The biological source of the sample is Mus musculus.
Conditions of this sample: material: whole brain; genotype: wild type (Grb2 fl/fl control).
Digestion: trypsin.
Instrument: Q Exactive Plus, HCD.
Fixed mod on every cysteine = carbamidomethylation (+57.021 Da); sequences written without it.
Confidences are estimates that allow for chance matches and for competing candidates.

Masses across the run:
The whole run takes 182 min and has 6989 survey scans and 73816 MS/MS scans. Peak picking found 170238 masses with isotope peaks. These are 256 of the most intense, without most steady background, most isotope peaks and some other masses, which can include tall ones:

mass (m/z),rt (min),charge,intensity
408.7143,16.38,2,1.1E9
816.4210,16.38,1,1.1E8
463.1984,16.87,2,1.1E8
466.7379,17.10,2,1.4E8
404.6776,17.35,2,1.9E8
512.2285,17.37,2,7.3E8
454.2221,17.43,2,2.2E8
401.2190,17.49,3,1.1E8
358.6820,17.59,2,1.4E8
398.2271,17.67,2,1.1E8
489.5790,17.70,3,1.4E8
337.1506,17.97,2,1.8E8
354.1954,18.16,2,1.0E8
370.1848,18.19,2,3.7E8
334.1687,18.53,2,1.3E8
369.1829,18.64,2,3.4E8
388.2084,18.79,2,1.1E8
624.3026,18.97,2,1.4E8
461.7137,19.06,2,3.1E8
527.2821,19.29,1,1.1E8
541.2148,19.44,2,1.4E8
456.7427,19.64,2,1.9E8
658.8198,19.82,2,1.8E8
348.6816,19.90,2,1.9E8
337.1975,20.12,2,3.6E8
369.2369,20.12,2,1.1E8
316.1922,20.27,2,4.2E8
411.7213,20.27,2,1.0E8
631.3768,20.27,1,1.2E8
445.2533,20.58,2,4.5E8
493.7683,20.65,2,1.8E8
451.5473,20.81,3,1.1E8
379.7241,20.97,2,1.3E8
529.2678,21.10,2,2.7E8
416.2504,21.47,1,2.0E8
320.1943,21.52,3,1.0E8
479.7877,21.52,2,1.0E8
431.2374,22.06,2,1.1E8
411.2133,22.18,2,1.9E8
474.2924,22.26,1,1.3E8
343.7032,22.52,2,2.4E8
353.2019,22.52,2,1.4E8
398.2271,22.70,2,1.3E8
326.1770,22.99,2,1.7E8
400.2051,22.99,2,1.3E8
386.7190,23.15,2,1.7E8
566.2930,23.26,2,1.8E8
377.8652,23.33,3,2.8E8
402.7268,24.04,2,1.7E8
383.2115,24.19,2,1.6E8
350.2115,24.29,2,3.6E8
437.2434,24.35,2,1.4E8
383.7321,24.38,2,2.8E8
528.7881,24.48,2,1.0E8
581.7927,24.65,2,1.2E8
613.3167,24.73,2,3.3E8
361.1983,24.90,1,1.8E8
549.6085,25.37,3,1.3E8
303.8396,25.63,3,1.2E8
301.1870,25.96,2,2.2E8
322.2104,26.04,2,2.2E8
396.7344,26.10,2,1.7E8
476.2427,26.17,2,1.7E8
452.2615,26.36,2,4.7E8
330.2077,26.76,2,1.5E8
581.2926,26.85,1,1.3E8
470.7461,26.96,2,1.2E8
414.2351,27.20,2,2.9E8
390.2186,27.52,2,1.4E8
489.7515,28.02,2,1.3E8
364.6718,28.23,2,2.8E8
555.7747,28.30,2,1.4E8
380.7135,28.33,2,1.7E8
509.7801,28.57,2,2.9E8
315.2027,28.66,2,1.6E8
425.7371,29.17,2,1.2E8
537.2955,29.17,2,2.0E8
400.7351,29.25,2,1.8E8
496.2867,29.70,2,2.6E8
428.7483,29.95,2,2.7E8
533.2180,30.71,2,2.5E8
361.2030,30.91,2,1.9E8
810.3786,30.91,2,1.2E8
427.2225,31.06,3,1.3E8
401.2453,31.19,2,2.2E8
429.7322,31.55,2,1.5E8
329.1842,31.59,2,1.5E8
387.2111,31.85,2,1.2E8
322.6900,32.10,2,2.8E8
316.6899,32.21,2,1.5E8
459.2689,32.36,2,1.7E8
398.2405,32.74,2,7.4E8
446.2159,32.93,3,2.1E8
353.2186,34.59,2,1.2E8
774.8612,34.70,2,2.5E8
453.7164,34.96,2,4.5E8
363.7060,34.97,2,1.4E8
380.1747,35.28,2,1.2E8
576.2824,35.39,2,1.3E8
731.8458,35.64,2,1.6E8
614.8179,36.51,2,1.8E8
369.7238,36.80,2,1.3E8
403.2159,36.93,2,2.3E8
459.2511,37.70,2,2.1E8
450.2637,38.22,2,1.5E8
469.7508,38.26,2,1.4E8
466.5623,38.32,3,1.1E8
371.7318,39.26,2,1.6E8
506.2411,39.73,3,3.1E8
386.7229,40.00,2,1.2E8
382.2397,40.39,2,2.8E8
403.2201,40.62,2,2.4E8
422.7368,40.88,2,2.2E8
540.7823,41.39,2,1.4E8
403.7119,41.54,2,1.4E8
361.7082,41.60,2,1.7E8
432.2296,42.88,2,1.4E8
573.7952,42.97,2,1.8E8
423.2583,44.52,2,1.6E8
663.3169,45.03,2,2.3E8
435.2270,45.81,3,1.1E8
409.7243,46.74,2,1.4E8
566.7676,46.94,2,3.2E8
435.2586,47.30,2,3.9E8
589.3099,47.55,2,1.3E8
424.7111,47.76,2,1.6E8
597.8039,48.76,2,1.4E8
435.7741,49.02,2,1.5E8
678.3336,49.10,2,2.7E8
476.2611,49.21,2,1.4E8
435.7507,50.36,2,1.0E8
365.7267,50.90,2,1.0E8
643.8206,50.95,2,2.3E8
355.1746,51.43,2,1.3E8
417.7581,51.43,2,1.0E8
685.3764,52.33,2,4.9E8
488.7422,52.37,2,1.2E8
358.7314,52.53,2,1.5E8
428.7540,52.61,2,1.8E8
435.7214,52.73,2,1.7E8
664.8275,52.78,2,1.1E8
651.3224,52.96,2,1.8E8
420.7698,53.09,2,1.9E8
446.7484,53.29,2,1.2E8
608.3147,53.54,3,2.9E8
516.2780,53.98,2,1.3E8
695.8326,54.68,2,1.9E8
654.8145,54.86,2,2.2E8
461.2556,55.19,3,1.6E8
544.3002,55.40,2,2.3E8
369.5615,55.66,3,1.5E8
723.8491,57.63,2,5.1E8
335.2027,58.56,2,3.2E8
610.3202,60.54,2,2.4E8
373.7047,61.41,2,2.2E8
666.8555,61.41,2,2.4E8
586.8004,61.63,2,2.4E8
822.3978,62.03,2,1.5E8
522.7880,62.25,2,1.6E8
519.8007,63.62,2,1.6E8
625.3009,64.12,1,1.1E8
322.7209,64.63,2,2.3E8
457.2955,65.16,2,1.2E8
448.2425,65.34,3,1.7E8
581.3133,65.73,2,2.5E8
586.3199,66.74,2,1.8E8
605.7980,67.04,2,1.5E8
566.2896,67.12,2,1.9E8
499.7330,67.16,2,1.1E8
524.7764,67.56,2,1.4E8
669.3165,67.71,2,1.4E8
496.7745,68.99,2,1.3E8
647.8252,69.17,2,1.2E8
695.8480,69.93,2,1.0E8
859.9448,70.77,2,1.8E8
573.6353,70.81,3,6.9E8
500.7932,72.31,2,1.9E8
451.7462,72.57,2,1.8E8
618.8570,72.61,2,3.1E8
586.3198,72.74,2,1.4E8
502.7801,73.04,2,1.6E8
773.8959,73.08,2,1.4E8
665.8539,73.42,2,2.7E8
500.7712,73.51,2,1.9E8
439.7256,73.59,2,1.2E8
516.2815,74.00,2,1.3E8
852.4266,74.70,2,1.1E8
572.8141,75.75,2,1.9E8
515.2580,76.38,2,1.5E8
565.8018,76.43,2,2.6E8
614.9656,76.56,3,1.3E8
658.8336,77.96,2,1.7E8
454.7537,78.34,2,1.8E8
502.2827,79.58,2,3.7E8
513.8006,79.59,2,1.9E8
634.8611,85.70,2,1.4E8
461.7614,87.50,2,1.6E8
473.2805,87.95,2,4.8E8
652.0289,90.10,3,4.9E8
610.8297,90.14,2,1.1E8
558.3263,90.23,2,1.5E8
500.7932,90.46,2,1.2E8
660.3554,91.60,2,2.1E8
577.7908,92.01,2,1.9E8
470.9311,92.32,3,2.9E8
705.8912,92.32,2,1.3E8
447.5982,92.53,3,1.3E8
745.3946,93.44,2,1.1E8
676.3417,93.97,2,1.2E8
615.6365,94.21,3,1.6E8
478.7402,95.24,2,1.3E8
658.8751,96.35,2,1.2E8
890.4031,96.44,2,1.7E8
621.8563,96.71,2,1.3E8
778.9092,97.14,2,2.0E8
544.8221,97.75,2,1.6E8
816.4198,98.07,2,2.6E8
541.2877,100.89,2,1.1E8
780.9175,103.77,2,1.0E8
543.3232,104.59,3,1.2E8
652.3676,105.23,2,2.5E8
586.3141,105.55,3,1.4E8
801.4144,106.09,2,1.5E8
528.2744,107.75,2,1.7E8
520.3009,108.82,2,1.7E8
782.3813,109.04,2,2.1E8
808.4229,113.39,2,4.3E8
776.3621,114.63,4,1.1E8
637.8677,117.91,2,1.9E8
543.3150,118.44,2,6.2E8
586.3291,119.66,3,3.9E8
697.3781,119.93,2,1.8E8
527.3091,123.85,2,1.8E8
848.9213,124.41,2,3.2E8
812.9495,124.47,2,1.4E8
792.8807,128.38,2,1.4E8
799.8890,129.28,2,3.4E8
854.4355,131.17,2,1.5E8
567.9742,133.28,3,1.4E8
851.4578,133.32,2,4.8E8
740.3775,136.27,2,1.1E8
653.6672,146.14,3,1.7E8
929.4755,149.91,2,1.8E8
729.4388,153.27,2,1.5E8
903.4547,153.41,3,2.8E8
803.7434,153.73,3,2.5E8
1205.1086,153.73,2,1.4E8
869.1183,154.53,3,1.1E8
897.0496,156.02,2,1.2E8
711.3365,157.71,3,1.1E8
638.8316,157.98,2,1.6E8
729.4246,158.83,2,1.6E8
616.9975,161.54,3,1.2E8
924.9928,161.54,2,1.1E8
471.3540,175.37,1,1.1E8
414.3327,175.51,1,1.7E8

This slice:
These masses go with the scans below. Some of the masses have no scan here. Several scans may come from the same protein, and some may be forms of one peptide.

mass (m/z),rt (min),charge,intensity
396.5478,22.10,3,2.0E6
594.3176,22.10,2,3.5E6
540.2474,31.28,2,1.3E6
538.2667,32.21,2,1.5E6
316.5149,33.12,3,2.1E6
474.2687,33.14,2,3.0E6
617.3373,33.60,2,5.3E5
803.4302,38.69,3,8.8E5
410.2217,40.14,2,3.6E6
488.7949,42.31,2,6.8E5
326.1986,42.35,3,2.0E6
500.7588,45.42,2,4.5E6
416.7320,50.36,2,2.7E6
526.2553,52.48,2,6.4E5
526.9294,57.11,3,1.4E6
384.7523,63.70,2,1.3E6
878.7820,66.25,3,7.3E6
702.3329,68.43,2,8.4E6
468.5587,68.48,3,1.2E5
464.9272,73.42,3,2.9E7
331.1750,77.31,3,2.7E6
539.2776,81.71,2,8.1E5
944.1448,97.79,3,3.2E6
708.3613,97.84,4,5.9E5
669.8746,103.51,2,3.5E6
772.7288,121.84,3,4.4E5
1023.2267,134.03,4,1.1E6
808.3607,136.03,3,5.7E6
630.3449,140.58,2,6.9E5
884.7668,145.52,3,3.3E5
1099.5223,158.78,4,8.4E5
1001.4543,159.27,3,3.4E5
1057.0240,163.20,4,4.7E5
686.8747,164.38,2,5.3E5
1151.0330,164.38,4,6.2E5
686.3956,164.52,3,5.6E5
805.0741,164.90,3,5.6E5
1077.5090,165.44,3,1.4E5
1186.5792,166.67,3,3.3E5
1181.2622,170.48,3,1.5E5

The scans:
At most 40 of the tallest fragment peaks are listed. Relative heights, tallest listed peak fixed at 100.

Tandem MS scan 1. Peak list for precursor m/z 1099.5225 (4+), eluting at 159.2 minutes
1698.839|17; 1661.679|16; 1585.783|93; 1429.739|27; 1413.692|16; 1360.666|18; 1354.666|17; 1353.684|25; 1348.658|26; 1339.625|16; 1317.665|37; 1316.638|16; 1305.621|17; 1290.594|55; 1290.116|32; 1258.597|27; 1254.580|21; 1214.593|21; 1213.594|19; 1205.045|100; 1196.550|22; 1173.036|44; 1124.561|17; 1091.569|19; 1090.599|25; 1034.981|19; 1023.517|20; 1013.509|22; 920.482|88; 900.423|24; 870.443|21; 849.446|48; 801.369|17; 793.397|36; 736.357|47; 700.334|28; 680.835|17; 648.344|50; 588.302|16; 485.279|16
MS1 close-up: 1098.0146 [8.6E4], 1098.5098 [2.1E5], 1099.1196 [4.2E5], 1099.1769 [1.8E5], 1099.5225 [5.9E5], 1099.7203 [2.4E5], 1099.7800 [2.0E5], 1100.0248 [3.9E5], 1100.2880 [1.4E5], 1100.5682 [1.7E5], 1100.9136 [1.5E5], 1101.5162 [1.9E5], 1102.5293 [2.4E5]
Assignment: LLSENEDVLAEFATGQVAVPEDGSWM(ox)EISHTFIDYGPGVR
Confidence in the match: high, 90%
Assignments:
mz,ion
485.279,y5
648.344,y6
801.369,b7
900.423,b8
1013.509,b9
1023.517,y9
1124.561,y10
1173.036,y21-CH4SO++
1196.550,b11-NH3
1205.045,y21++
1213.594,b11
1214.593,b11 isotope
1254.580,y22++
1290.116,y23++
1339.625,y24++
1348.658,y12
1360.666,b12
1413.692,b13-H2O

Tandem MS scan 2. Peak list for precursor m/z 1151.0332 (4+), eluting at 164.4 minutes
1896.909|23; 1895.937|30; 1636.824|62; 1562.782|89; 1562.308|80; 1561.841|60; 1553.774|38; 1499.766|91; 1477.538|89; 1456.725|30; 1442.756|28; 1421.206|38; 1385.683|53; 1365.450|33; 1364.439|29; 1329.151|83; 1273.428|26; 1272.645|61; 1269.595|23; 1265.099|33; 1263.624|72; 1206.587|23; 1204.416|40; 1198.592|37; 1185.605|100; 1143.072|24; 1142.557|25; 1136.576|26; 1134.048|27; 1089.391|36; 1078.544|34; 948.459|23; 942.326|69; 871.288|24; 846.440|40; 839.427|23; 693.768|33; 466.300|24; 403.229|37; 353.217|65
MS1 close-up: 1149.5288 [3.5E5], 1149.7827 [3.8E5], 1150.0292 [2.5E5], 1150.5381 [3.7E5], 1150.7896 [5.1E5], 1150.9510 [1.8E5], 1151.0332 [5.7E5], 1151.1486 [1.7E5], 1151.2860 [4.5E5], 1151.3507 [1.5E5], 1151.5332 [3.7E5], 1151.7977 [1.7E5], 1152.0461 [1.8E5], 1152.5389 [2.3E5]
Assignment: VYDACM(ox)DAFDCLPLAALMNQQFLCVHGGLSPEINTLDDIR isolated at M+2
Confidence in the match: very high, 99%
Assignments:
mz,ion
353.217,int PLAA
403.229,y3
466.300,int PLAAL
846.440,y7
871.288,b7
942.326,b8
948.459,y17++
1078.544,y19++
1089.391,b9
1134.048,y20-NH3++
1142.557,y20++
1185.605,y10
1204.416,b10
1206.587,y21++
1263.624,y22++
1272.645,y11
1329.151,y23++
1364.439,b11
1365.450,b11 isotope
1385.683,y24++
1421.206,y25++
1442.756,y13
1456.725,y26++
1477.538,b12
1499.766,y14
1636.824,y15
1895.937,y17

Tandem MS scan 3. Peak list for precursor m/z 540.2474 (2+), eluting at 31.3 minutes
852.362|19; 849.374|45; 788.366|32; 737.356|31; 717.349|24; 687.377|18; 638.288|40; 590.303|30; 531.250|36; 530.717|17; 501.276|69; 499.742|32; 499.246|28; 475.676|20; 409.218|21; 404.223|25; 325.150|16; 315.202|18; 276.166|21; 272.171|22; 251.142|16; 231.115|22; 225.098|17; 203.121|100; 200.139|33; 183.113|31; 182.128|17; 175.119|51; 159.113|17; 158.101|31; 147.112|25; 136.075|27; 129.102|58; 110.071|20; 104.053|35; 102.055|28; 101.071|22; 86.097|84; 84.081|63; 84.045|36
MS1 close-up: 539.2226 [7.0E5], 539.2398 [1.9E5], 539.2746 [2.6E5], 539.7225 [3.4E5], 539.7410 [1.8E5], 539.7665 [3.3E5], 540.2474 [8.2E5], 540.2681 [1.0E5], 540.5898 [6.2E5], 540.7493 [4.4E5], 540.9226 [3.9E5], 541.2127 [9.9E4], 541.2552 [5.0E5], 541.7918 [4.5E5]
Assignment: MVADECLNK
Confidence in the match: high, 90%
Assignments:
mz,ion
84.045,E-H2O immonium
84.081,K-NH3 immonium
86.097,L/I immonium
102.055,E immonium
104.053,M immonium
129.102,y1-H2O
147.112,y1
203.121,a2
231.115,b2
531.250,precursor-H2O++
849.374,y7

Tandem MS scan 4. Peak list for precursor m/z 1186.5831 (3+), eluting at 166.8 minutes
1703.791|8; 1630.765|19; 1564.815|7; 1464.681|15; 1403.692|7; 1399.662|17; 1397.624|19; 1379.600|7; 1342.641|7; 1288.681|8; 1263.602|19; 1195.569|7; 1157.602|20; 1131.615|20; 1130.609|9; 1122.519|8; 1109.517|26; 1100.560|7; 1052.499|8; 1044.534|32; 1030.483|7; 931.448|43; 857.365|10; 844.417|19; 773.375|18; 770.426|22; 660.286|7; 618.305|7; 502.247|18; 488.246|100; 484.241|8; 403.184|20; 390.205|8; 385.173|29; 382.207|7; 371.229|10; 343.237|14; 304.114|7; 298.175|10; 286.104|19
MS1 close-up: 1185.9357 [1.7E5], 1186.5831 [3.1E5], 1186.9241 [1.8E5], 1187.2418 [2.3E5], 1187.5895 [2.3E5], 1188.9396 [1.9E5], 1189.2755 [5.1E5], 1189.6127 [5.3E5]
Assignment: SLGIIM(ox)GYIDDPDKYQ(deam)QGFELLLSALGDPSER
Confidence in the match: very low, 35%
Next best: SLGIIM(ox)GYIDDPDKYQQ(deam)GFELLLSALGDPSER [very low, 35%]; SLGIIM(ox)GYIDDPDKYQQGFELLLSALGDPSER isolated at M+1 [very low, 20%]
The extra dalton could be deamidation or an isotope peak.
Assignments, assuming the first:
mz,ion
371.229,b4
390.205,int FEL
488.246,y4
773.375,y7
844.417,y8
931.448,y9
1044.534,y10

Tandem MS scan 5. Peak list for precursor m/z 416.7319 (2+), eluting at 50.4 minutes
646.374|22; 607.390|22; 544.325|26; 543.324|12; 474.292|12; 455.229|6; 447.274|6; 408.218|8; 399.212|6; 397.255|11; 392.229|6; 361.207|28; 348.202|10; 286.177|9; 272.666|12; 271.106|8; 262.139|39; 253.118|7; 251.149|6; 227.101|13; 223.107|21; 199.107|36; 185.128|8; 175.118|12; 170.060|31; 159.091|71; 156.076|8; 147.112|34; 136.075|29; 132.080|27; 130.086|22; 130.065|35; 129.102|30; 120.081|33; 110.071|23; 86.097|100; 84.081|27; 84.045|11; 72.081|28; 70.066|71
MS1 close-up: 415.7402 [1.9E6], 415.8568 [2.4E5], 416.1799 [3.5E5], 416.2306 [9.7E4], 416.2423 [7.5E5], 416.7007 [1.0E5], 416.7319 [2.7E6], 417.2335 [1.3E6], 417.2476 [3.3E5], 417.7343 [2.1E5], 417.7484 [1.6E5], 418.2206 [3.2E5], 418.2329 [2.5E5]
Assignment: WTAIVDK
Confidence in the match: very high, 99%
Assignments:
mz,ion
72.081,V immonium
84.081,K-NH3 immonium
86.097,L/I immonium
129.102,y1-H2O
130.086,y1-NH3
147.112,y1
159.091,W immonium
262.139,y2
286.177,int TAI
361.207,y3
408.218,precursor-NH3++
474.292,y4
646.374,y6

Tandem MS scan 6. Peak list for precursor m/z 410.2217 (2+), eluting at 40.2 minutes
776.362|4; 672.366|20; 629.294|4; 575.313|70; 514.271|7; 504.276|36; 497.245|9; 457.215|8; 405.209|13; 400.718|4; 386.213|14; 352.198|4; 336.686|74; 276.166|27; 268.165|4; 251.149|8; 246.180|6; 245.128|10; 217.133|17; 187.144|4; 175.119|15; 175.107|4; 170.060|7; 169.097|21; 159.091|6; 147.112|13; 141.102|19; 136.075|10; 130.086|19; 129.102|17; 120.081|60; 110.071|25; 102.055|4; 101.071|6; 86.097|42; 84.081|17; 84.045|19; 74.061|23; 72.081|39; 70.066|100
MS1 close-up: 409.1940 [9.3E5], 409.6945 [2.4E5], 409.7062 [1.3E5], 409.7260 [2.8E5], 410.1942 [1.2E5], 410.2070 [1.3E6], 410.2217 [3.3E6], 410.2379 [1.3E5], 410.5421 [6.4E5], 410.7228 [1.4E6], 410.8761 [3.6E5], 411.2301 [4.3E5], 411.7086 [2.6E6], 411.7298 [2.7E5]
Assignment: FPAVETR
Confidence in the match: very high, 99%
Assignments:
mz,ion
70.066,P immonium
72.081,V immonium
74.061,T immonium
84.045,E-H2O immonium
102.055,E immonium
120.081,F immonium
141.102,int PA-CO
169.097,int PA
175.119,y1
217.133,a2
245.128,b2
268.165,int PAV
276.166,y2
336.686,y6++
405.209,y3
504.276,y4
575.313,y5
672.366,y6

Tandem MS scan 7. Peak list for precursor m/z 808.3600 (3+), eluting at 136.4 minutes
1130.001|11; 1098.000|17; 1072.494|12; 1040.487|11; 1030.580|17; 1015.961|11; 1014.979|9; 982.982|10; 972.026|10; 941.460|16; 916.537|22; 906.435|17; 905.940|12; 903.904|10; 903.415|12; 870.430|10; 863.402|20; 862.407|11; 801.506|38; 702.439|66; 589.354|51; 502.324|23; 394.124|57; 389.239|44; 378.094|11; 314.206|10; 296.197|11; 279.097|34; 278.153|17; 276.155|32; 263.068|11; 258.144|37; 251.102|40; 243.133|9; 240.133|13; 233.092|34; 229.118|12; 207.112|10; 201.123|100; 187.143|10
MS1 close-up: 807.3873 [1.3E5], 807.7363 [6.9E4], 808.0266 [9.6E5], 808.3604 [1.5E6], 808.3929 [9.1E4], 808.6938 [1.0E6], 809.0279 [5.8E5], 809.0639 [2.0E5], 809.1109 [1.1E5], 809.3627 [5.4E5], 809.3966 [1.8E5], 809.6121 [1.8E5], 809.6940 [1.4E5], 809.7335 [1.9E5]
Assignment: YDLDGDASMAKAVTGVVCYACR isolated at M+1
Confidence in the match: very low, 35%
Next best: M(ox)SSARFDSSDRSAWYMGPVTR [very low, 10%]
The fragments do not clearly separate these candidates.
Assignments, assuming the first:
mz,ion
251.102,a2
279.097,b2
863.402,y16-H2O++
1015.961,y19++
1072.494,y20++
1130.001,y21++

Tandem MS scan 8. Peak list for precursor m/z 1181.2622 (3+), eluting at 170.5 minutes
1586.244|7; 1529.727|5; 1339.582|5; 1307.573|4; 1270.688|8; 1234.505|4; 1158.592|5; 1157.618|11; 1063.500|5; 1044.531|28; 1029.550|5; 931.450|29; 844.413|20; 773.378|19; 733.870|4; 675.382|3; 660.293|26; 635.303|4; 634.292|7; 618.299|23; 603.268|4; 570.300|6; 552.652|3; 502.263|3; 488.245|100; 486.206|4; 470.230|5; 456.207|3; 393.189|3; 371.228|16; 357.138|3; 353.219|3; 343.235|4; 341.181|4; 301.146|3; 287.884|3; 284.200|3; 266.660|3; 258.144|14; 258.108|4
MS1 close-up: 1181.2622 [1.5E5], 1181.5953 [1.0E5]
Assignment: SLGIIMGYIDDPDKYQQGFELLLSALGDPSER isolated at M+1
Confidence in the match: low, 55%
Next best: SLGIIMGYIDDPDKYQ(deam)QGFELLLSALGDPSER [very low, 15%]; SLGIIMGYIDDPDKYQQ(deam)GFELLLSALGDPSER [very low, 15%]
The extra dalton could be deamidation or an isotope peak.
Assignments, assuming the first:
mz,ion
258.144,b3
341.181,int PDK
343.235,a4
353.219,b4-H2O
357.138,int GDPS
371.228,b4
456.207,int DPDK
470.230,y4-H2O
488.245,y4
570.300,y11-H2O++
603.268,y5
660.293,y6
773.378,y7
844.413,y8
931.450,y9
1044.531,y10
1157.618,y11
1270.688,y12

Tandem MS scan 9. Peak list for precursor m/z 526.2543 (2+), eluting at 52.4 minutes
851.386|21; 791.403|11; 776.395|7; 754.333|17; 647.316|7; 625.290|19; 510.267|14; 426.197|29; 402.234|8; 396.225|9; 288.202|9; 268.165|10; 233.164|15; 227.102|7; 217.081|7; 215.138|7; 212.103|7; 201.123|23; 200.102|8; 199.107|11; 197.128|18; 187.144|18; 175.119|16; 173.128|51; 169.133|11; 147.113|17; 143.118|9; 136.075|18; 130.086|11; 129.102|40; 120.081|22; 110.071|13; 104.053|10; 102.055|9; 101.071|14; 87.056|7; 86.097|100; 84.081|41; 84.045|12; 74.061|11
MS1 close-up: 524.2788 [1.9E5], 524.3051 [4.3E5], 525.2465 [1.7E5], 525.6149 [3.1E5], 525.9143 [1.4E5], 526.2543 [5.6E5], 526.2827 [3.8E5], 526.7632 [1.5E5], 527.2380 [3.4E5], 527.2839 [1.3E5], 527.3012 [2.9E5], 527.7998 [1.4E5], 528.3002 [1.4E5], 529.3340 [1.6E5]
Assignment: SLPEDTFSR
Confidence in the match: very high, 99%
Assignments:
mz,ion
74.061,T immonium
84.045,E-H2O immonium
86.097,L/I immonium
102.055,E immonium
120.081,F immonium
173.128,a2
175.119,y1
199.107,int PE-CO
201.123,b2
217.081,int DT
227.102,int PE
426.197,y7++
510.267,y4
625.290,y5
754.333,y6
851.386,y7

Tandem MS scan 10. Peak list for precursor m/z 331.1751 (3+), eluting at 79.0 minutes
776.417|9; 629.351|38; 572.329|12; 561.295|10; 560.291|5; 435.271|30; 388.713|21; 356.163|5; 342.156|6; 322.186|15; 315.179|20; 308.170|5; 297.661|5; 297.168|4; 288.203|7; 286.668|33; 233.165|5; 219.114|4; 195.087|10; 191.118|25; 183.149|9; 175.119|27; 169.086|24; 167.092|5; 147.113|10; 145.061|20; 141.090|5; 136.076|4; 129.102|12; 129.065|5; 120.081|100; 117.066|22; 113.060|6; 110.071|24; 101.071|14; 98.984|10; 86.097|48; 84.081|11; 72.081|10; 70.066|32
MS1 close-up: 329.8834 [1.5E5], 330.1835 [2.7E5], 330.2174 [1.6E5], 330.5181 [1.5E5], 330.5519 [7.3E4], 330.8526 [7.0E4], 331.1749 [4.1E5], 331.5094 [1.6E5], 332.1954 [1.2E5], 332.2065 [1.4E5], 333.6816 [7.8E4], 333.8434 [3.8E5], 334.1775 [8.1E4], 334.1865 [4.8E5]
Assignment: SGAFGHLFR
Confidence in the match: high, 90%
Assignments:
mz,ion
86.097,L/I immonium
101.071,int GA-CO
110.071,H immonium
117.066,a2
120.081,F immonium
129.065,int GA
145.061,b2
167.092,int GH-CO
175.119,y1
191.118,int AF-CO
195.087,int GH
219.114,int AF
286.668,y4++
308.170,int GHL
315.179,y5++
322.186,y2
342.156,int FGH
388.713,y6++
435.271,y3
572.329,y4
629.351,y5
776.417,y6

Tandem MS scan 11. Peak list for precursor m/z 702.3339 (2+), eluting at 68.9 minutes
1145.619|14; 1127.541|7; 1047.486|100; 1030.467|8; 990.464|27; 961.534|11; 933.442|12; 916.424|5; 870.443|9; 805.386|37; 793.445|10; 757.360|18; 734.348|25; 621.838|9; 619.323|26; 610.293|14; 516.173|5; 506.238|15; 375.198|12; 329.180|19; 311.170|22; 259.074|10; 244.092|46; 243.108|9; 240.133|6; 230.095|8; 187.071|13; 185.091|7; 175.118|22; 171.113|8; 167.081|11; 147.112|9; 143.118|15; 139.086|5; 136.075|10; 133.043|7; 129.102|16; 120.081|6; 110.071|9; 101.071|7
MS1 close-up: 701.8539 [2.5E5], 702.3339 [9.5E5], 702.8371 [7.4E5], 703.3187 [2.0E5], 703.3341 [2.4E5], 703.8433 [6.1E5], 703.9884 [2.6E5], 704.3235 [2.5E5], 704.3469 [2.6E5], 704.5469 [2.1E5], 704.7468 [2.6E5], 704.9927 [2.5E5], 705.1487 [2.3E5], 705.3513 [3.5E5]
Assignment: ADGLGGQADLMAER
Confidence in the match: very high, 99%
Assignments:
mz,ion
101.071,Q immonium
143.118,int GL-CO
171.113,int GL
175.118,y1
187.071,b2
243.108,int GGQ
244.092,b3
375.198,y3
506.238,y4
619.323,y5
734.348,y6
805.386,y7
916.424,y8-NH3
933.442,y8
990.464,y9
1030.467,y10-NH3
1047.486,y10

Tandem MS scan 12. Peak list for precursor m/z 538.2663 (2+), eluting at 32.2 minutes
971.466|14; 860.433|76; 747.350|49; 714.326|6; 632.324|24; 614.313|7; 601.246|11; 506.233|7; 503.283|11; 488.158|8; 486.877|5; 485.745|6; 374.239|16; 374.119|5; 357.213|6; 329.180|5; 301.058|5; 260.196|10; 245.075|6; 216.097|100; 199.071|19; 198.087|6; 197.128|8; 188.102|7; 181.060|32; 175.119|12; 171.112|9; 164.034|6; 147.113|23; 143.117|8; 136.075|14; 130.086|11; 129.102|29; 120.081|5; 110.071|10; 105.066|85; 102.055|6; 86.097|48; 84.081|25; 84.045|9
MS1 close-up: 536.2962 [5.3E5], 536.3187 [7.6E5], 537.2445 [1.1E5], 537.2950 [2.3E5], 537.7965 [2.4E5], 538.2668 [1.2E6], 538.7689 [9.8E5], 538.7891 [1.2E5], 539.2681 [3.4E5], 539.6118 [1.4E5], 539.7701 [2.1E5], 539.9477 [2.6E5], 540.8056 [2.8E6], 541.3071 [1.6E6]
Assignment: SQLDEENLK
Confidence in the match: very high, 99%
Assignments:
mz,ion
84.045,E-H2O immonium
84.081,K-NH3 immonium
86.097,L/I immonium
102.055,E immonium
129.102,y1-H2O
130.086,y1-NH3
147.113,y1
188.102,a2
198.087,b2-H2O
199.071,b2-NH3
216.097,b2
245.075,int DE
260.196,y2
329.180,b3
357.213,y3-NH3
374.119,int DEE
374.239,y3
485.745,y8-H2O++
488.158,int DEEN
503.283,y4
614.313,y5-H2O
632.324,y5
747.350,y6
860.433,y7
971.466,y8-NH3

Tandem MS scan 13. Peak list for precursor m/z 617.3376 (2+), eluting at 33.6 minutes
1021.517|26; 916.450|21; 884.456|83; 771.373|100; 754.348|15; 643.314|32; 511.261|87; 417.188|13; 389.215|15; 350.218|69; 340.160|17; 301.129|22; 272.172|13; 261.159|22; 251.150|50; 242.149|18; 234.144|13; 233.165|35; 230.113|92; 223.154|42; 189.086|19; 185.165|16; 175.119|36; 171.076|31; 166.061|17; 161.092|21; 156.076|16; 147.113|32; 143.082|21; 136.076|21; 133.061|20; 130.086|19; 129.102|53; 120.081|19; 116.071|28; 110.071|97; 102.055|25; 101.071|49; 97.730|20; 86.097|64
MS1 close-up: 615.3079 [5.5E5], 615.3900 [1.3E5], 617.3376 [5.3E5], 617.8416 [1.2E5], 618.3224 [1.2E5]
Assignment: VIHIQAENGPR
Confidence in the match: very high, 99%
Assignments:
mz,ion
86.097,L/I immonium
101.071,Q immonium
102.055,E immonium
110.071,H immonium
175.119,y1
185.165,a2
223.154,int IH-CO
242.149,int IQ
251.150,int IH
272.172,y2
350.218,b3
511.261,y9++
643.314,y6
754.348,y7-NH3
771.373,y7
884.456,y8
1021.517,y9

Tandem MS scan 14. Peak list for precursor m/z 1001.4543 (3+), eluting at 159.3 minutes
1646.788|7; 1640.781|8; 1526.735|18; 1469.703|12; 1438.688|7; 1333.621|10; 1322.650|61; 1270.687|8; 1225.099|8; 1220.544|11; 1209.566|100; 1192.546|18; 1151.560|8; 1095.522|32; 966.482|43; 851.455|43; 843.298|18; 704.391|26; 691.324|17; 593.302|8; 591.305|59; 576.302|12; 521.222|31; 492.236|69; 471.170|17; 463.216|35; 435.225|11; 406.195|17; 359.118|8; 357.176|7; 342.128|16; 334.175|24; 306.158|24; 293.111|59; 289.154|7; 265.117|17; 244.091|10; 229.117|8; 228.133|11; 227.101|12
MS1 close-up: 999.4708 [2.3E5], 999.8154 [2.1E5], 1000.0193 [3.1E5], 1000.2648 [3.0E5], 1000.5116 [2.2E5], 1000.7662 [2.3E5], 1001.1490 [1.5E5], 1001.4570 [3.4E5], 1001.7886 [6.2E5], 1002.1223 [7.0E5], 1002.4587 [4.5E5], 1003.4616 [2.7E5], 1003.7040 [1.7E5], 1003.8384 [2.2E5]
Assignment: AVYELDPEDESNNGFINEDFIVWMR
Confidence in the match: very high, 99%
Assignments:
mz,ion
227.101,int PE
228.133,int IN
229.117,int LD
244.091,int NE
265.117,int YE-CO
293.111,int YE
306.158,y2
334.175,b3
342.128,int DPE
357.176,int INE
359.118,int NED
406.195,int YEL
435.225,a4
463.216,b4
471.170,int PEDE
492.236,y3
521.222,int YELD
576.302,b5
591.305,y4
691.324,b6
704.391,y5
851.455,y6
966.482,y7
1095.522,y8
1192.546,y9-NH3
1209.566,y9
1322.650,y10
1526.735,y12
1640.781,y13

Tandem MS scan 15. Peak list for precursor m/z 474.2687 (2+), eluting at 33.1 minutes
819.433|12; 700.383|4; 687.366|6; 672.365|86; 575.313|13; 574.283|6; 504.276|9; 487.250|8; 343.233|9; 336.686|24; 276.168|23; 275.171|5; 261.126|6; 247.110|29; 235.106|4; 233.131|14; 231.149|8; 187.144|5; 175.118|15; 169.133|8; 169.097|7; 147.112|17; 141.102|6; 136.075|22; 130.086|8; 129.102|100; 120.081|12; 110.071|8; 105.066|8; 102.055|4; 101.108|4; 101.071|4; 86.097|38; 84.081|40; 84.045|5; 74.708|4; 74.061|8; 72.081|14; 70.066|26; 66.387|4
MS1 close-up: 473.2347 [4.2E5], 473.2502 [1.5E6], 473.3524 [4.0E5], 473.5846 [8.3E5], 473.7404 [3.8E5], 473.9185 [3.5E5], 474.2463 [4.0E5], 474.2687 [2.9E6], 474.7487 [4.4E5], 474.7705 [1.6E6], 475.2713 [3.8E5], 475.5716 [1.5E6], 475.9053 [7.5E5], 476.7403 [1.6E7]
Against scan 6, the neutral mass is about 128.09 Da heavier. Recurring here: scan 6's y1, y4 and y5.
Assignment: KFPAVETR
Confidence in the match: very high, 99%
Assignments:
mz,ion
70.066,P immonium
72.081,V immonium
74.061,T immonium
84.045,E-H2O immonium
84.081,K-NH3 immonium
101.108,a1
102.055,E immonium
120.081,F immonium
175.118,y1
276.168,b2
336.686,b6++
487.250,y4-NH3
504.276,y4
575.313,y5
672.365,b6
819.433,y7

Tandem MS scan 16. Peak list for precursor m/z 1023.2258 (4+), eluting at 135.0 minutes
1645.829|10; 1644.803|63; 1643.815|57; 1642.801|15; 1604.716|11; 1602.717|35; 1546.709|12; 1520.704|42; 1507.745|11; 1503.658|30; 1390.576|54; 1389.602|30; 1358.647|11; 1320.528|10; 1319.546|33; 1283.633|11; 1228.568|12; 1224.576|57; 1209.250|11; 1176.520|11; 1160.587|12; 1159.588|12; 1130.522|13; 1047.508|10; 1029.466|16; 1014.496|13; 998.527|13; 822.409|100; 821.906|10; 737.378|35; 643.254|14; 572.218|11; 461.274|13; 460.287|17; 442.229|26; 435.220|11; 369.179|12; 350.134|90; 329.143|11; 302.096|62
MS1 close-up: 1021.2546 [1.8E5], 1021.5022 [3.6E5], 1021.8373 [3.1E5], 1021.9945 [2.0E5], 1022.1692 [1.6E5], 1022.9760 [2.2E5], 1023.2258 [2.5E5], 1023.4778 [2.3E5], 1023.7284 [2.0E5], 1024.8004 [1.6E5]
Assignment: no confident match

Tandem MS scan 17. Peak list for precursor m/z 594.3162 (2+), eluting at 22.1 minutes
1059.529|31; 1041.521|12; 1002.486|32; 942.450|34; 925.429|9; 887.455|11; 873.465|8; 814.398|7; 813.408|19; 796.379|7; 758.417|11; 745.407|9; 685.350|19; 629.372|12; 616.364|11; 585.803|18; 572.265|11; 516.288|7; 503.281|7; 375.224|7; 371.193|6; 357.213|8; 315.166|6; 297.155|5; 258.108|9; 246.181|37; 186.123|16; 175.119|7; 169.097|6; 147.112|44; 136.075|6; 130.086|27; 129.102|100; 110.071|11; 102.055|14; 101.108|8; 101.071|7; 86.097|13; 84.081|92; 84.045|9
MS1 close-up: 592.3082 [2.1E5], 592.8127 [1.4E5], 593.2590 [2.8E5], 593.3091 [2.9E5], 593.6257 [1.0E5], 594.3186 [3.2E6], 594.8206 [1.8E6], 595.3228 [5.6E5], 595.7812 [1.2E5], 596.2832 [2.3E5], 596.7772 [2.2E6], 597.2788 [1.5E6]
Assignment: KGEQELQEVK
Confidence in the match: very high, 99%
Assignments:
mz,ion
84.045,E-H2O immonium
84.081,K-NH3 immonium
86.097,L/I immonium
101.071,Q immonium
101.108,a1
102.055,E immonium
129.102,y1-H2O
130.086,y1-NH3
147.112,y1
169.097,b2-NH3
186.123,b2
246.181,y2
258.108,int EQ
297.155,b3-H2O
315.166,b3
357.213,y3-H2O
371.193,int QEL
375.224,y3
503.281,y4
572.265,b5
585.803,precursor-NH3++
616.364,y5
685.350,b6
745.407,y6
796.379,b7-NH3
813.408,b7
873.465,y7
925.429,b8-NH3
942.450,b8
1041.521,b9
1059.529,y9

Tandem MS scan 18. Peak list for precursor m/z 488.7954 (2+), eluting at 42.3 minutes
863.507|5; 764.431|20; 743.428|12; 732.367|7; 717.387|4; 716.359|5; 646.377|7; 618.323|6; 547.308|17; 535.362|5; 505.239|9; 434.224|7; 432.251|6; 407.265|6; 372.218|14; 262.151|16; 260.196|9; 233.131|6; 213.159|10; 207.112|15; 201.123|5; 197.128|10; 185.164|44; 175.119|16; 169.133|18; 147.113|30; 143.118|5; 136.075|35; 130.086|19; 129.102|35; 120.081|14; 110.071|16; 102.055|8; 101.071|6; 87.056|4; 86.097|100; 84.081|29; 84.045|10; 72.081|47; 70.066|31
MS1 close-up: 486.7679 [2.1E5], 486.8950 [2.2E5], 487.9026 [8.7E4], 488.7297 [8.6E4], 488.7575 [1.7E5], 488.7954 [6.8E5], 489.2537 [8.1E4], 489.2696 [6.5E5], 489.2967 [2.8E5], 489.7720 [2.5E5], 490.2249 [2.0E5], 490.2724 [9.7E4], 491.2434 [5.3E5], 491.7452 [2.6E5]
Assignment: LVNDKFIK
Confidence in the match: very high, 99%
Assignments:
mz,ion
72.081,V immonium
84.081,K-NH3 immonium
86.097,L/I immonium
87.056,N immonium
120.081,F immonium
129.102,y1-H2O
130.086,y1-NH3
147.113,y1
185.164,a2
213.159,b2
260.196,y2
407.265,y3
432.251,y7++
505.239,int NDKF
535.362,y4
717.387,b6
764.431,y6
863.507,y7

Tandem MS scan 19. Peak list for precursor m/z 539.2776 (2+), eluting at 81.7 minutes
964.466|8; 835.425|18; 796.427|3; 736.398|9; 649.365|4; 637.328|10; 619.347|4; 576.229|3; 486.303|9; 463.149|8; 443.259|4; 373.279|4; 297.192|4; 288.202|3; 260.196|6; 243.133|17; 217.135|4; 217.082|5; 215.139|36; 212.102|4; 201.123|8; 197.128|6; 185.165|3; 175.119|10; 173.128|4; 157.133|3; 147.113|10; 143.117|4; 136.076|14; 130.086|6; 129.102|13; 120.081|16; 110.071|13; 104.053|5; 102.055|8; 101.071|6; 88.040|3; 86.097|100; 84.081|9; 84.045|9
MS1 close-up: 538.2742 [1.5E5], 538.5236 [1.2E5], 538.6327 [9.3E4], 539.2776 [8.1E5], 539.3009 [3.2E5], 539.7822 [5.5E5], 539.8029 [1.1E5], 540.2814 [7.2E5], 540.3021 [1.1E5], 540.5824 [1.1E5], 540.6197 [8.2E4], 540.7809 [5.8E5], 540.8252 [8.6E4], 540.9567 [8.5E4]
Assignment: LESEMDILK
Confidence in the match: very high, 99%
Assignments:
mz,ion
84.045,E-H2O immonium
84.081,K-NH3 immonium
86.097,L/I immonium
88.040,D immonium
102.055,E immonium
104.053,M immonium
129.102,y1-H2O
130.086,y1-NH3
147.113,y1
215.139,a2
217.082,int ES
243.133,b2
260.196,y2
373.279,y3
463.149,int SEMD
619.347,y5
835.425,y7
964.466,y8

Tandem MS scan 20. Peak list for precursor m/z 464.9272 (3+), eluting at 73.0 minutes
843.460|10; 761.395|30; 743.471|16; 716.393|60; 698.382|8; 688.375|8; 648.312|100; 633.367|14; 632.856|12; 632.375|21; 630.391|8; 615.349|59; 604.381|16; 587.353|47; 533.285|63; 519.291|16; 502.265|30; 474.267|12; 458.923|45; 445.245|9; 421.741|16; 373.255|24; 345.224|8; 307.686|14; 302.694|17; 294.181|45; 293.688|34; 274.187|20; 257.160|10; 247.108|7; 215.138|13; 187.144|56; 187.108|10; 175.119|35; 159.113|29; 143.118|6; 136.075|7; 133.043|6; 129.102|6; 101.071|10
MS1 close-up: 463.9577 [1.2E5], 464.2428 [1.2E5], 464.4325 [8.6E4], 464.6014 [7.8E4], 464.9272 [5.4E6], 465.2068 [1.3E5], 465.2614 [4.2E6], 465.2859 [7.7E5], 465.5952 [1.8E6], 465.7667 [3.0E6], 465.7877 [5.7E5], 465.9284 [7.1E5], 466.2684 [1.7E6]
Assignment: unidentified

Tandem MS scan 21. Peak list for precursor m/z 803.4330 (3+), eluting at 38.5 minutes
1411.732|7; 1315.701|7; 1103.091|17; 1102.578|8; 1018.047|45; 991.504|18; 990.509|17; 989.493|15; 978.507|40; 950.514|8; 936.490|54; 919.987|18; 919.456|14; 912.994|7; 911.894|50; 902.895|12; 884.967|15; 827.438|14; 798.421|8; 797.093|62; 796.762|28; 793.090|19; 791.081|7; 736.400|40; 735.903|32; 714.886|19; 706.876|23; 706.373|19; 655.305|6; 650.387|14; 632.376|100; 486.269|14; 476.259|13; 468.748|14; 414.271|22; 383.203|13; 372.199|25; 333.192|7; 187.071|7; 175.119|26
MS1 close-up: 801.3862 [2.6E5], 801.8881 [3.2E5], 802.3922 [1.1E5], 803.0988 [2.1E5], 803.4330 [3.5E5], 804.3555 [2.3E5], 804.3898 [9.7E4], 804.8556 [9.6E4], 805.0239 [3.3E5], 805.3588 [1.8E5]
Assignment: no peptide assigned

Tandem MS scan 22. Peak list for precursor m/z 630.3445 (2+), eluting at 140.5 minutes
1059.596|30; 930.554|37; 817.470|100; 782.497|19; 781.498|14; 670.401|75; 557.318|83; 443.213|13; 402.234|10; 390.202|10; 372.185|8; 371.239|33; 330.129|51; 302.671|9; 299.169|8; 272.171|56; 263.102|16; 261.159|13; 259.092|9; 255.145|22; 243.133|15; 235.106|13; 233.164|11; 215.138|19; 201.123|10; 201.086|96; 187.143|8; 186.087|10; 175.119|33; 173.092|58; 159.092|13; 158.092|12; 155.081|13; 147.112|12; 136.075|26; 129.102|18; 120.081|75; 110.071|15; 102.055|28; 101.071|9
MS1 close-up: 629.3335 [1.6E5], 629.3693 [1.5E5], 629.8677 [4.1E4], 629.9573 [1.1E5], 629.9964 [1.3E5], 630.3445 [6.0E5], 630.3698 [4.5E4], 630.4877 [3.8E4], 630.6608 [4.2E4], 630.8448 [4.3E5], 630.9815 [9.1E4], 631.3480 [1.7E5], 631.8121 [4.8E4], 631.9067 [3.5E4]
Assignment: AEELFLWVPR
Confidence in the match: very high, 99%
Assignments:
mz,ion
102.055,E immonium
120.081,F immonium
158.092,y1-NH3
159.092,W immonium
173.092,a2
175.119,y1
201.086,b2
215.138,int EL-CO
233.164,int LF-CO
243.133,int EL
255.145,y2-NH3
259.092,int EE
261.159,int LF
272.171,y2
330.129,b3
371.239,y3
390.202,int ELF
443.213,b4
557.318,y4
670.401,y5
817.470,y6
930.554,y7
1059.596,y8

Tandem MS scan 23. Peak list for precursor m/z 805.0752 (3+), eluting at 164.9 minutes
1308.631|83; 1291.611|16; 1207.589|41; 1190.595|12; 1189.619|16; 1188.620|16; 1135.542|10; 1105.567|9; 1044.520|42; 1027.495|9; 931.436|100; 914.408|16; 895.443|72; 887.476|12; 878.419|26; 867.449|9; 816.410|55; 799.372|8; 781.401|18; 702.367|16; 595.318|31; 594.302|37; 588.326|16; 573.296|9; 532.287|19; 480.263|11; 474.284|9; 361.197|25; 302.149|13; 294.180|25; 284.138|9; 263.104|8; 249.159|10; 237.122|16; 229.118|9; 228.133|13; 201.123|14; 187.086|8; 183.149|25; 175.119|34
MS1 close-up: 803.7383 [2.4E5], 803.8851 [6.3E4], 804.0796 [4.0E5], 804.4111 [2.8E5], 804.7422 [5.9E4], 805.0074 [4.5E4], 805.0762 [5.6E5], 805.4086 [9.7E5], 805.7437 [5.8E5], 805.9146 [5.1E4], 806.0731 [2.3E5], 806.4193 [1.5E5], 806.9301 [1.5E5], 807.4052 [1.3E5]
Assignment: GPFPPVWNPITYLDNNNLWR
Confidence in the match: very high, 99%
Assignments:
mz,ion
175.119,y1
201.123,int LD-CO
228.133,int NL
229.118,int LD
284.138,b3-H2O
294.180,int PPV
302.149,b3
361.197,y2
474.284,y3
480.263,int PPVW
588.326,y4
594.302,int PPVWN
595.318,b6
702.367,y5
781.401,b7
816.410,y6
867.449,a8
878.419,b8-NH3
895.443,b8
914.408,y7-NH3
931.436,y7
1027.495,y8-NH3
1044.520,y8
1188.620,b11-H2O
1189.619,b11-H2O isotope
1207.589,y9
1291.611,y10-NH3
1308.631,y10

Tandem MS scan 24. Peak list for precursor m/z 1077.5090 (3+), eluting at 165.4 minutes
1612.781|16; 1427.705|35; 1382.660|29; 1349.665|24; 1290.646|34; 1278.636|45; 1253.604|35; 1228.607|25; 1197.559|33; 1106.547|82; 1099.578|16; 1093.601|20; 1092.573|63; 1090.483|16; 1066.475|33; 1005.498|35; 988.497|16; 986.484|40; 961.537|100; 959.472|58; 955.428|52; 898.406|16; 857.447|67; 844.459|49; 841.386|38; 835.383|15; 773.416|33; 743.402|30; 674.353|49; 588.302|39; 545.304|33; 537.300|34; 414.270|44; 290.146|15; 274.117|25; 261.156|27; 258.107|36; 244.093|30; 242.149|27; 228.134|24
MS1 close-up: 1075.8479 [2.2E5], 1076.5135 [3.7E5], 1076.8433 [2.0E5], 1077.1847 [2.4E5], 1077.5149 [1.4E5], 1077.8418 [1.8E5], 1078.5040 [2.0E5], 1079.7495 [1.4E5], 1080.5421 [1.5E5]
Assignment: YTDPHNTQSPFGSALADFWMPVDLYIGGK isolated at M+3
Confidence in the match: very low, 25%
Next best: YTDPHN(deam)TQSPFGSALADFWMPVDLYIGGK isolated at M+2 [very low, 25%]; YTDPHNTQ(deam)SPFGSALADFWMPVDLYIGGK isolated at M+2 [very low, 10%]
The extra dalton could be deamidation or an isotope peak.
Assignments, assuming the first:
mz,ion
261.156,y3
537.300,y5
835.383,b16-H2O++
961.537,y9
1092.573,y10
1278.636,y11

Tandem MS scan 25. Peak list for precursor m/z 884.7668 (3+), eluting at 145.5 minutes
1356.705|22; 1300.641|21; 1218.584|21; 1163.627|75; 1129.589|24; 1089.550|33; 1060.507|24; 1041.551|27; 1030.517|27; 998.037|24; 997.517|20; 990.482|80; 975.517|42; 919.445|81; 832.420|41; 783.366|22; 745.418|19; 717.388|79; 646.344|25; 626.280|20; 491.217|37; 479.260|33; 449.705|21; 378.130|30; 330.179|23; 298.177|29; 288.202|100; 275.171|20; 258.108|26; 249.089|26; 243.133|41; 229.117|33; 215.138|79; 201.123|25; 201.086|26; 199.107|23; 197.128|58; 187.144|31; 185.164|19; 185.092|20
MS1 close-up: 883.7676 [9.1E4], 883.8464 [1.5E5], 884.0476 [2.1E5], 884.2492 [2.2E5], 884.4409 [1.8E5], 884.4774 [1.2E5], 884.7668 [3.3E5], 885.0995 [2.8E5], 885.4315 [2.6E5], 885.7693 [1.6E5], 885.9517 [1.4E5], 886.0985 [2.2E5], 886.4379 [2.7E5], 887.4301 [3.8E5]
Assignment: FSLFGLGSEPAAGEAEVASDGGTVDLR
Confidence in the match: high, 90%
Assignments:
mz,ion
258.108,int AGE
288.202,y2
330.179,b3-H2O
717.388,y7
832.420,y8
919.445,y9
990.482,y10
1089.550,y11
1218.584,y12

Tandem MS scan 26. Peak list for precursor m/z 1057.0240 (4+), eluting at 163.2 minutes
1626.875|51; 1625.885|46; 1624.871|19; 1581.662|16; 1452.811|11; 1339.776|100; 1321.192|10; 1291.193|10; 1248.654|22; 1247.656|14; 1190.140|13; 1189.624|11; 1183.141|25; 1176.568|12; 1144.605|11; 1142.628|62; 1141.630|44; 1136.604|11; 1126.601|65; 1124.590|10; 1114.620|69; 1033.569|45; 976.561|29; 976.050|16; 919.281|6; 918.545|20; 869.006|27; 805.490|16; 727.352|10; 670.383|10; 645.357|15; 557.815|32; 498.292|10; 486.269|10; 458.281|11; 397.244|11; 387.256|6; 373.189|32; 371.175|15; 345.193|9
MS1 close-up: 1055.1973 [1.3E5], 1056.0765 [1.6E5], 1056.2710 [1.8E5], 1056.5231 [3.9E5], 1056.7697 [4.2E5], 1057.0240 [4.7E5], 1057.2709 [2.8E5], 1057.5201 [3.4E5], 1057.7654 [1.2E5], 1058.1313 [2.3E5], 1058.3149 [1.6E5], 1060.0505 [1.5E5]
Assignment: LTSITFSDENDDQDFELWDDVGLNIPKPPDLLQLYR isolated at M+3
Confidence in the match: high, 85%
Assignments:
mz,ion
397.244,b4-H2O
498.292,b5-H2O
557.815,y9++
645.357,b6-H2O
670.383,y11++
805.490,y6
869.006,y15++
918.545,y16++
976.050,y17++
1033.569,y18++
1114.620,y9
1126.601,y19++
1183.141,y20++
1247.656,y21++
1321.192,y22++
1339.776,y11
1581.662,b14

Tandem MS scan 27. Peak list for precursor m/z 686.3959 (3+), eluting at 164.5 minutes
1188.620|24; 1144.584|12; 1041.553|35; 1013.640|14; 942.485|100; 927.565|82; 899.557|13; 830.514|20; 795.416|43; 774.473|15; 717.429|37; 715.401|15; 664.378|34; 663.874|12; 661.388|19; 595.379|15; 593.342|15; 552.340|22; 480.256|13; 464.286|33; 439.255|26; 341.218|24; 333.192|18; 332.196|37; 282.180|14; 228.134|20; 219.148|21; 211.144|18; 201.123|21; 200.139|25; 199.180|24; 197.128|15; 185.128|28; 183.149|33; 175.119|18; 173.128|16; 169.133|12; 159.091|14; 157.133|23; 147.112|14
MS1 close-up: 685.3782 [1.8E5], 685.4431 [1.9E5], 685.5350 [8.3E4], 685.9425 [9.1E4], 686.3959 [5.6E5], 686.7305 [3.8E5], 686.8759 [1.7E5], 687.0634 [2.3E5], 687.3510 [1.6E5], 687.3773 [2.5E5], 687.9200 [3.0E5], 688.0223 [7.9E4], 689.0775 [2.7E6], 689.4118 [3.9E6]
Assignment: PVLEIYSASGLPLASLLWK
Confidence in the match: very high, 99%
Assignments:
mz,ion
147.112,y1
157.133,int LA-CO
159.091,W immonium
169.133,a2
173.128,int SL-CO
183.149,int LP-CO
185.128,int LA
197.128,b2
201.123,int SL
211.144,int LP
282.180,int PLA
333.192,y2
439.255,b4
464.286,y8++
552.340,b5
595.379,int PLASLL
715.401,b6
717.429,y6
830.514,y7
927.565,y8
942.485,b9-H2O

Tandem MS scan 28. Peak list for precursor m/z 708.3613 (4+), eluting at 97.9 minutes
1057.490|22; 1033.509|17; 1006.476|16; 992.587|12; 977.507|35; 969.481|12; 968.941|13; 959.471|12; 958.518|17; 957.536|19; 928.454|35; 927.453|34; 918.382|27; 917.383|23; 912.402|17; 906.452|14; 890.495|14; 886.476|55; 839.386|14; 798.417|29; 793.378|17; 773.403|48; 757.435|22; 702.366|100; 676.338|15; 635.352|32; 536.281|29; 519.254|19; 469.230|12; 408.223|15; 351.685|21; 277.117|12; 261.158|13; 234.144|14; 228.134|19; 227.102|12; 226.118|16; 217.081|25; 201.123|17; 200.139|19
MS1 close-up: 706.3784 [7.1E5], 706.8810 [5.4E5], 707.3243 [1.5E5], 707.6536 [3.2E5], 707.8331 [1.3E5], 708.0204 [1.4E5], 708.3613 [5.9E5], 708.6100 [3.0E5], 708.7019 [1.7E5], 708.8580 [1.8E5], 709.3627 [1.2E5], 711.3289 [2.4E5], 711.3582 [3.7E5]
Assignment: SEEETSPLVTHQNPAGPVAIAPELESK
Confidence in the match: high, 90%
Assignments:
mz,ion
217.081,b2
226.118,int PAG
234.144,y2
351.685,y6++
469.230,int PELE
702.366,y6
773.403,y7
839.386,b16++
886.476,y8
928.454,b18-H2O++
Probably mixed in: ADETKDEQFEEYVQNFK, 3+, precursor 707.32. Ions: y3 408.223, y4 536.281, y5 635.352, y6 798.417, b8 917.383, y7 927.453

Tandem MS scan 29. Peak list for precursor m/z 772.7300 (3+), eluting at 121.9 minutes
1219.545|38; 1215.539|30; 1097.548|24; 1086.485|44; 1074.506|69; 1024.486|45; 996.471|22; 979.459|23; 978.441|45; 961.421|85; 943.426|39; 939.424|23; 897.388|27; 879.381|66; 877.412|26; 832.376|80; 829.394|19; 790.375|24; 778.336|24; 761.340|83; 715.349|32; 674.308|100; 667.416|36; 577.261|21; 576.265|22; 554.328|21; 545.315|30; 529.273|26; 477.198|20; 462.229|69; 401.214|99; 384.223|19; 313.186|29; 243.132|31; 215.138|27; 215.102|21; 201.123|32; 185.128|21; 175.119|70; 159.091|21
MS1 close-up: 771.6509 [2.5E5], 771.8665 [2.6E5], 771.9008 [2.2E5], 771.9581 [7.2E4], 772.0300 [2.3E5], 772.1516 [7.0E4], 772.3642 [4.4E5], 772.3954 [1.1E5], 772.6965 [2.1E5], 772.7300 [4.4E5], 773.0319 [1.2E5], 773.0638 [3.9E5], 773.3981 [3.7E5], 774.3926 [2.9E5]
Assignment: LAQALGLPYSEVIEASPDGTER
Confidence in the match: very high, 99%
Assignments:
mz,ion
175.119,y1
185.128,b2
215.138,int IE-CO
243.132,int IE
313.186,b3
384.223,b4
462.229,y4
477.198,int PYSE
554.328,b6
576.265,int PYSEV
577.261,y5
667.416,b7
674.308,y6
761.340,y7
832.376,y8
961.421,y9
1074.506,y10

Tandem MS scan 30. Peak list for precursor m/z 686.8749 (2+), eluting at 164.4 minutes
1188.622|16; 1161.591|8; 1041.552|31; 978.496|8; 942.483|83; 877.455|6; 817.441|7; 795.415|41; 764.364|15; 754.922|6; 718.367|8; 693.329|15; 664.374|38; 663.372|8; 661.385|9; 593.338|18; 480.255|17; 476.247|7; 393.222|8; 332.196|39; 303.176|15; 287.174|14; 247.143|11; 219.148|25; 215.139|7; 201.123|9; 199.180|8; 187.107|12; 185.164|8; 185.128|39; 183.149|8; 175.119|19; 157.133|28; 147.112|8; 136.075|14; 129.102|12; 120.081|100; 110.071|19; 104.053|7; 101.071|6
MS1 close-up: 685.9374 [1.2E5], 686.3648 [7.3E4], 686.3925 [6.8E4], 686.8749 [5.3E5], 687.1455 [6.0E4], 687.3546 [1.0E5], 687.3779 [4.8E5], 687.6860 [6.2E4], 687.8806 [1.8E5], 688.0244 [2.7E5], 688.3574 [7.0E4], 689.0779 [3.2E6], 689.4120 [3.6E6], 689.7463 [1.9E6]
Assignment: ALFVFMALSFAR
Confidence in the match: very high, 99%
Assignments:
mz,ion
104.053,M immonium
120.081,F immonium
157.133,a2
175.119,y1
185.128,b2
201.123,int LS
219.148,int FV-CO
247.143,int FV
332.196,b3
393.222,y3
480.255,y4
593.338,y5
664.374,y6
795.415,y7
942.483,y8
1041.552,y9
1188.622,y10
Probably mixed in: DVPWGVDSLITLAFQDQR, 3+, precursor 687.35. Ions: y2 303.176, y5 693.329, y6 764.364, y7 877.455, y8 978.496

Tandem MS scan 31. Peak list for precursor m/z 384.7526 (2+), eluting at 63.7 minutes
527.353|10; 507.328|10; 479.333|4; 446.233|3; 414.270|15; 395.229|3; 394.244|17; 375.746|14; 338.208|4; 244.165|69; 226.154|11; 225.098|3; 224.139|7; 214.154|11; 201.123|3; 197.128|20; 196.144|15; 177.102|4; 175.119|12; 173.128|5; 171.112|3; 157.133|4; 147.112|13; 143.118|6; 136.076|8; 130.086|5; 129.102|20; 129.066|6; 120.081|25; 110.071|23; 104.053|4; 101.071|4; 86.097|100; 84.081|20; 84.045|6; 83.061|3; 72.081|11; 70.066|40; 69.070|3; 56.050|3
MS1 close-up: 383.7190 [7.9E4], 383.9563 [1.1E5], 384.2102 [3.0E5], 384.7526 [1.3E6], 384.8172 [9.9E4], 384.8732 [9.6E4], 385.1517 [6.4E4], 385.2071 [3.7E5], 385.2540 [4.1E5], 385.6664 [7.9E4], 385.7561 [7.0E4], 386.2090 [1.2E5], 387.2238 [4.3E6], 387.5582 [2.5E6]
Assignment: QIIGIPK
Confidence in the match: very high, 98%
Assignments:
mz,ion
70.066,P immonium
84.045,Q-NH3 immonium
84.081,K-NH3 immonium
86.097,L/I immonium
101.071,a1
129.102,y1-H2O
130.086,y1-NH3
143.118,int IG-CO
147.112,y1
171.112,int IG
214.154,a2
224.139,b2-H2O
226.154,y2-H2O
244.165,y2
338.208,b3-NH3
375.746,precursor-H2O++
394.244,b4-H2O
395.229,b4-NH3
414.270,y4
507.328,b5-H2O
527.353,y5

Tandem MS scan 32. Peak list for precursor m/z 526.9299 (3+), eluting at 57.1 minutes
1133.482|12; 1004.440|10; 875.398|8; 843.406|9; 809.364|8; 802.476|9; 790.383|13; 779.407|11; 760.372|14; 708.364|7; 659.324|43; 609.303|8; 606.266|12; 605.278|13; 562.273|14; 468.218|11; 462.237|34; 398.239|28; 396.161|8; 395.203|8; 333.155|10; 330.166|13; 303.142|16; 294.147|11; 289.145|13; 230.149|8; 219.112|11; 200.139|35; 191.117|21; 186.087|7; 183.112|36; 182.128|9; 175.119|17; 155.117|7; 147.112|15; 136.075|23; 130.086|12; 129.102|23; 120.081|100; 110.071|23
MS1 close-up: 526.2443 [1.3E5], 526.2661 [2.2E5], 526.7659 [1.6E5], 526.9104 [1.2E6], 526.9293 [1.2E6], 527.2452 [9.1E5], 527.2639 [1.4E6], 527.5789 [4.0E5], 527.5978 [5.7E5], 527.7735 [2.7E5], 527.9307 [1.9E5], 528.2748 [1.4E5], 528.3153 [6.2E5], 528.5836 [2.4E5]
Assignment: QVSNGHIAYFPAM(ox)K
Confidence in the match: high, 90%
Assignments:
mz,ion
110.071,H immonium
120.081,F immonium
129.102,y1-H2O
130.086,y1-NH3
136.075,Y immonium
147.112,y1
200.139,a2
230.149,y2-CH4SO
294.147,y2
303.142,b6-H2O++
395.203,b8-H2O++
396.161,int SNGH
398.239,y4-CH4SO
462.237,y4
468.218,b5-H2O
605.278,b6-H2O
606.266,b6-NH3
609.303,y5
779.407,y7-CH4SO
790.383,b8-NH3
843.406,y7
Probably mixed in: FANIEEDTPSYHR, 3+, precursor 526.91. Ions: y1 175.119, b2 219.112, b3 333.155, y4 562.273, y5 659.324, y6 760.372, y7 875.398, y8 1004.440, y9 1133.482

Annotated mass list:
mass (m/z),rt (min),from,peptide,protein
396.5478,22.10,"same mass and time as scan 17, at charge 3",KGEQELQEVK,Slc1a4
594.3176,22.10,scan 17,KGEQELQEVK,Slc1a4
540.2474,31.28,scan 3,MVADECLNK,Htt
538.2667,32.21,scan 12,SQLDEENLK,Sik3
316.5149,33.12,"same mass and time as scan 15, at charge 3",KFPAVETR,Nckap1
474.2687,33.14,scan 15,KFPAVETR,Nckap1
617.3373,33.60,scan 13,VIHIQAENGPR,Hapln1
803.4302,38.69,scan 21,no label,-
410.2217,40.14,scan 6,FPAVETR,Nckap1
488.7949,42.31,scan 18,LVNDKFIK,Sv2b
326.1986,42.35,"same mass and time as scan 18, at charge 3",LVNDKFIK,Sv2b
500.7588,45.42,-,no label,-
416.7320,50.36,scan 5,WTAIVDK,Ipo7
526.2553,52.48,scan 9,SLPEDTFSR,Htt
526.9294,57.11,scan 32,QVSNGHIAYFPAM(ox)K,Nckap1
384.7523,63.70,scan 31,QIIGIPK,Htt (or a close relative)
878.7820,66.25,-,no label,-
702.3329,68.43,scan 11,ADGLGGQADLMAER,Sv2b
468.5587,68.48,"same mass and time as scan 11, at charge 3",ADGLGGQADLMAER,Sv2b
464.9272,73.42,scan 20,no label,-
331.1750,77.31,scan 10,SGAFGHLFR,Tubb3
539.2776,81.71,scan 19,LESEMDILK,Relch
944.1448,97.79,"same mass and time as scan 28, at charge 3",SEEETSPLVTHQNPAGPVAIAPELESK,Slc1a4
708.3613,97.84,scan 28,SEEETSPLVTHQNPAGPVAIAPELESK,Slc1a4
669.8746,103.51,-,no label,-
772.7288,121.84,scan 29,LAQALGLPYSEVIEASPDGTER,Lars2
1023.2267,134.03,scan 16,no label,-
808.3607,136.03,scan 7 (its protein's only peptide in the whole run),YDLDGDASMAKAVTGVVCYACR isolated at M+1 (only a guess),"Tbk1, if the peptide is right (rests on one peptide)"
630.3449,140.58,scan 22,AEELFLWVPR,Setd3
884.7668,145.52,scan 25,FSLFGLGSEPAAGEAEVASDGGTVDLR,Bpnt2
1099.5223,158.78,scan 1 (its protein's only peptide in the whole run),LLSENEDVLAEFATGQVAVPEDGSWM(ox)EISHTFIDYGPGVR,Fbxo2 (rests on one peptide)
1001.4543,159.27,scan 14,AVYELDPEDESNNGFINEDFIVWMR,Tmem30a
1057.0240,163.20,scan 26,LTSITFSDENDDQDFELWDDVGLNIPKPPDLLQLYR isolated at M+3,Relch
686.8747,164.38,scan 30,ALFVFMALSFAR,Nckap1
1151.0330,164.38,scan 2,VYDACM(ox)DAFDCLPLAALMNQQFLCVHGGLSPEINTLDDIR isolated at M+2,Ppp3ca
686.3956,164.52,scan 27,PVLEIYSASGLPLASLLWK,Vps16
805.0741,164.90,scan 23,GPFPPVWNPITYLDNNNLWR,Maob
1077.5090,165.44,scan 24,YTDPHNTQSPFGSALADFWMPVDLYIGGK isolated at M+3 (only a guess),"Lars2, if the peptide is right"
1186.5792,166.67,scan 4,SLGIIM(ox)GYIDDPDKYQ(deam)QGFELLLSALGDPSER (uncertain),Relch
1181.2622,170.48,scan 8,SLGIIMGYIDDPDKYQQGFELLLSALGDPSER isolated at M+1 (uncertain),Relch

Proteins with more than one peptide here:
- Scans 3, 9 and 31: 3 peptides of Huntingtin (Htt, P42859). These scans cover residues 124-132, 1493-1499 and 1713-1721 of its 3119 residues. 1 of the peptides could also come from a close relative.
- Scans 4, 8, 19 and 26: 3 peptides of RAB11-binding protein RELCH (Relch, Q148V7). These scans cover residues 274-309, 383-391 and 663-694 of its 1216 residues.
- Scans 6, 15, 30 and 32: 4 peptides of Nck-associated protein 1 (Nckap1, P28660). These scans cover residues 63-70, 368-379 and 799-812 of its 1128 residues.
- Scans 11 and 18: 2 peptides of Synaptic vesicle glycoprotein 2B (Sv2b, Q8BG39). These scans cover residues 71-84 and 454-461 of its 683 residues.
- Scans 17 and 28: 2 peptides of Neutral amino acid transporter A (Slc1a4, O35874). These scans cover residues 484-493 and 502-528 of its 532 residues.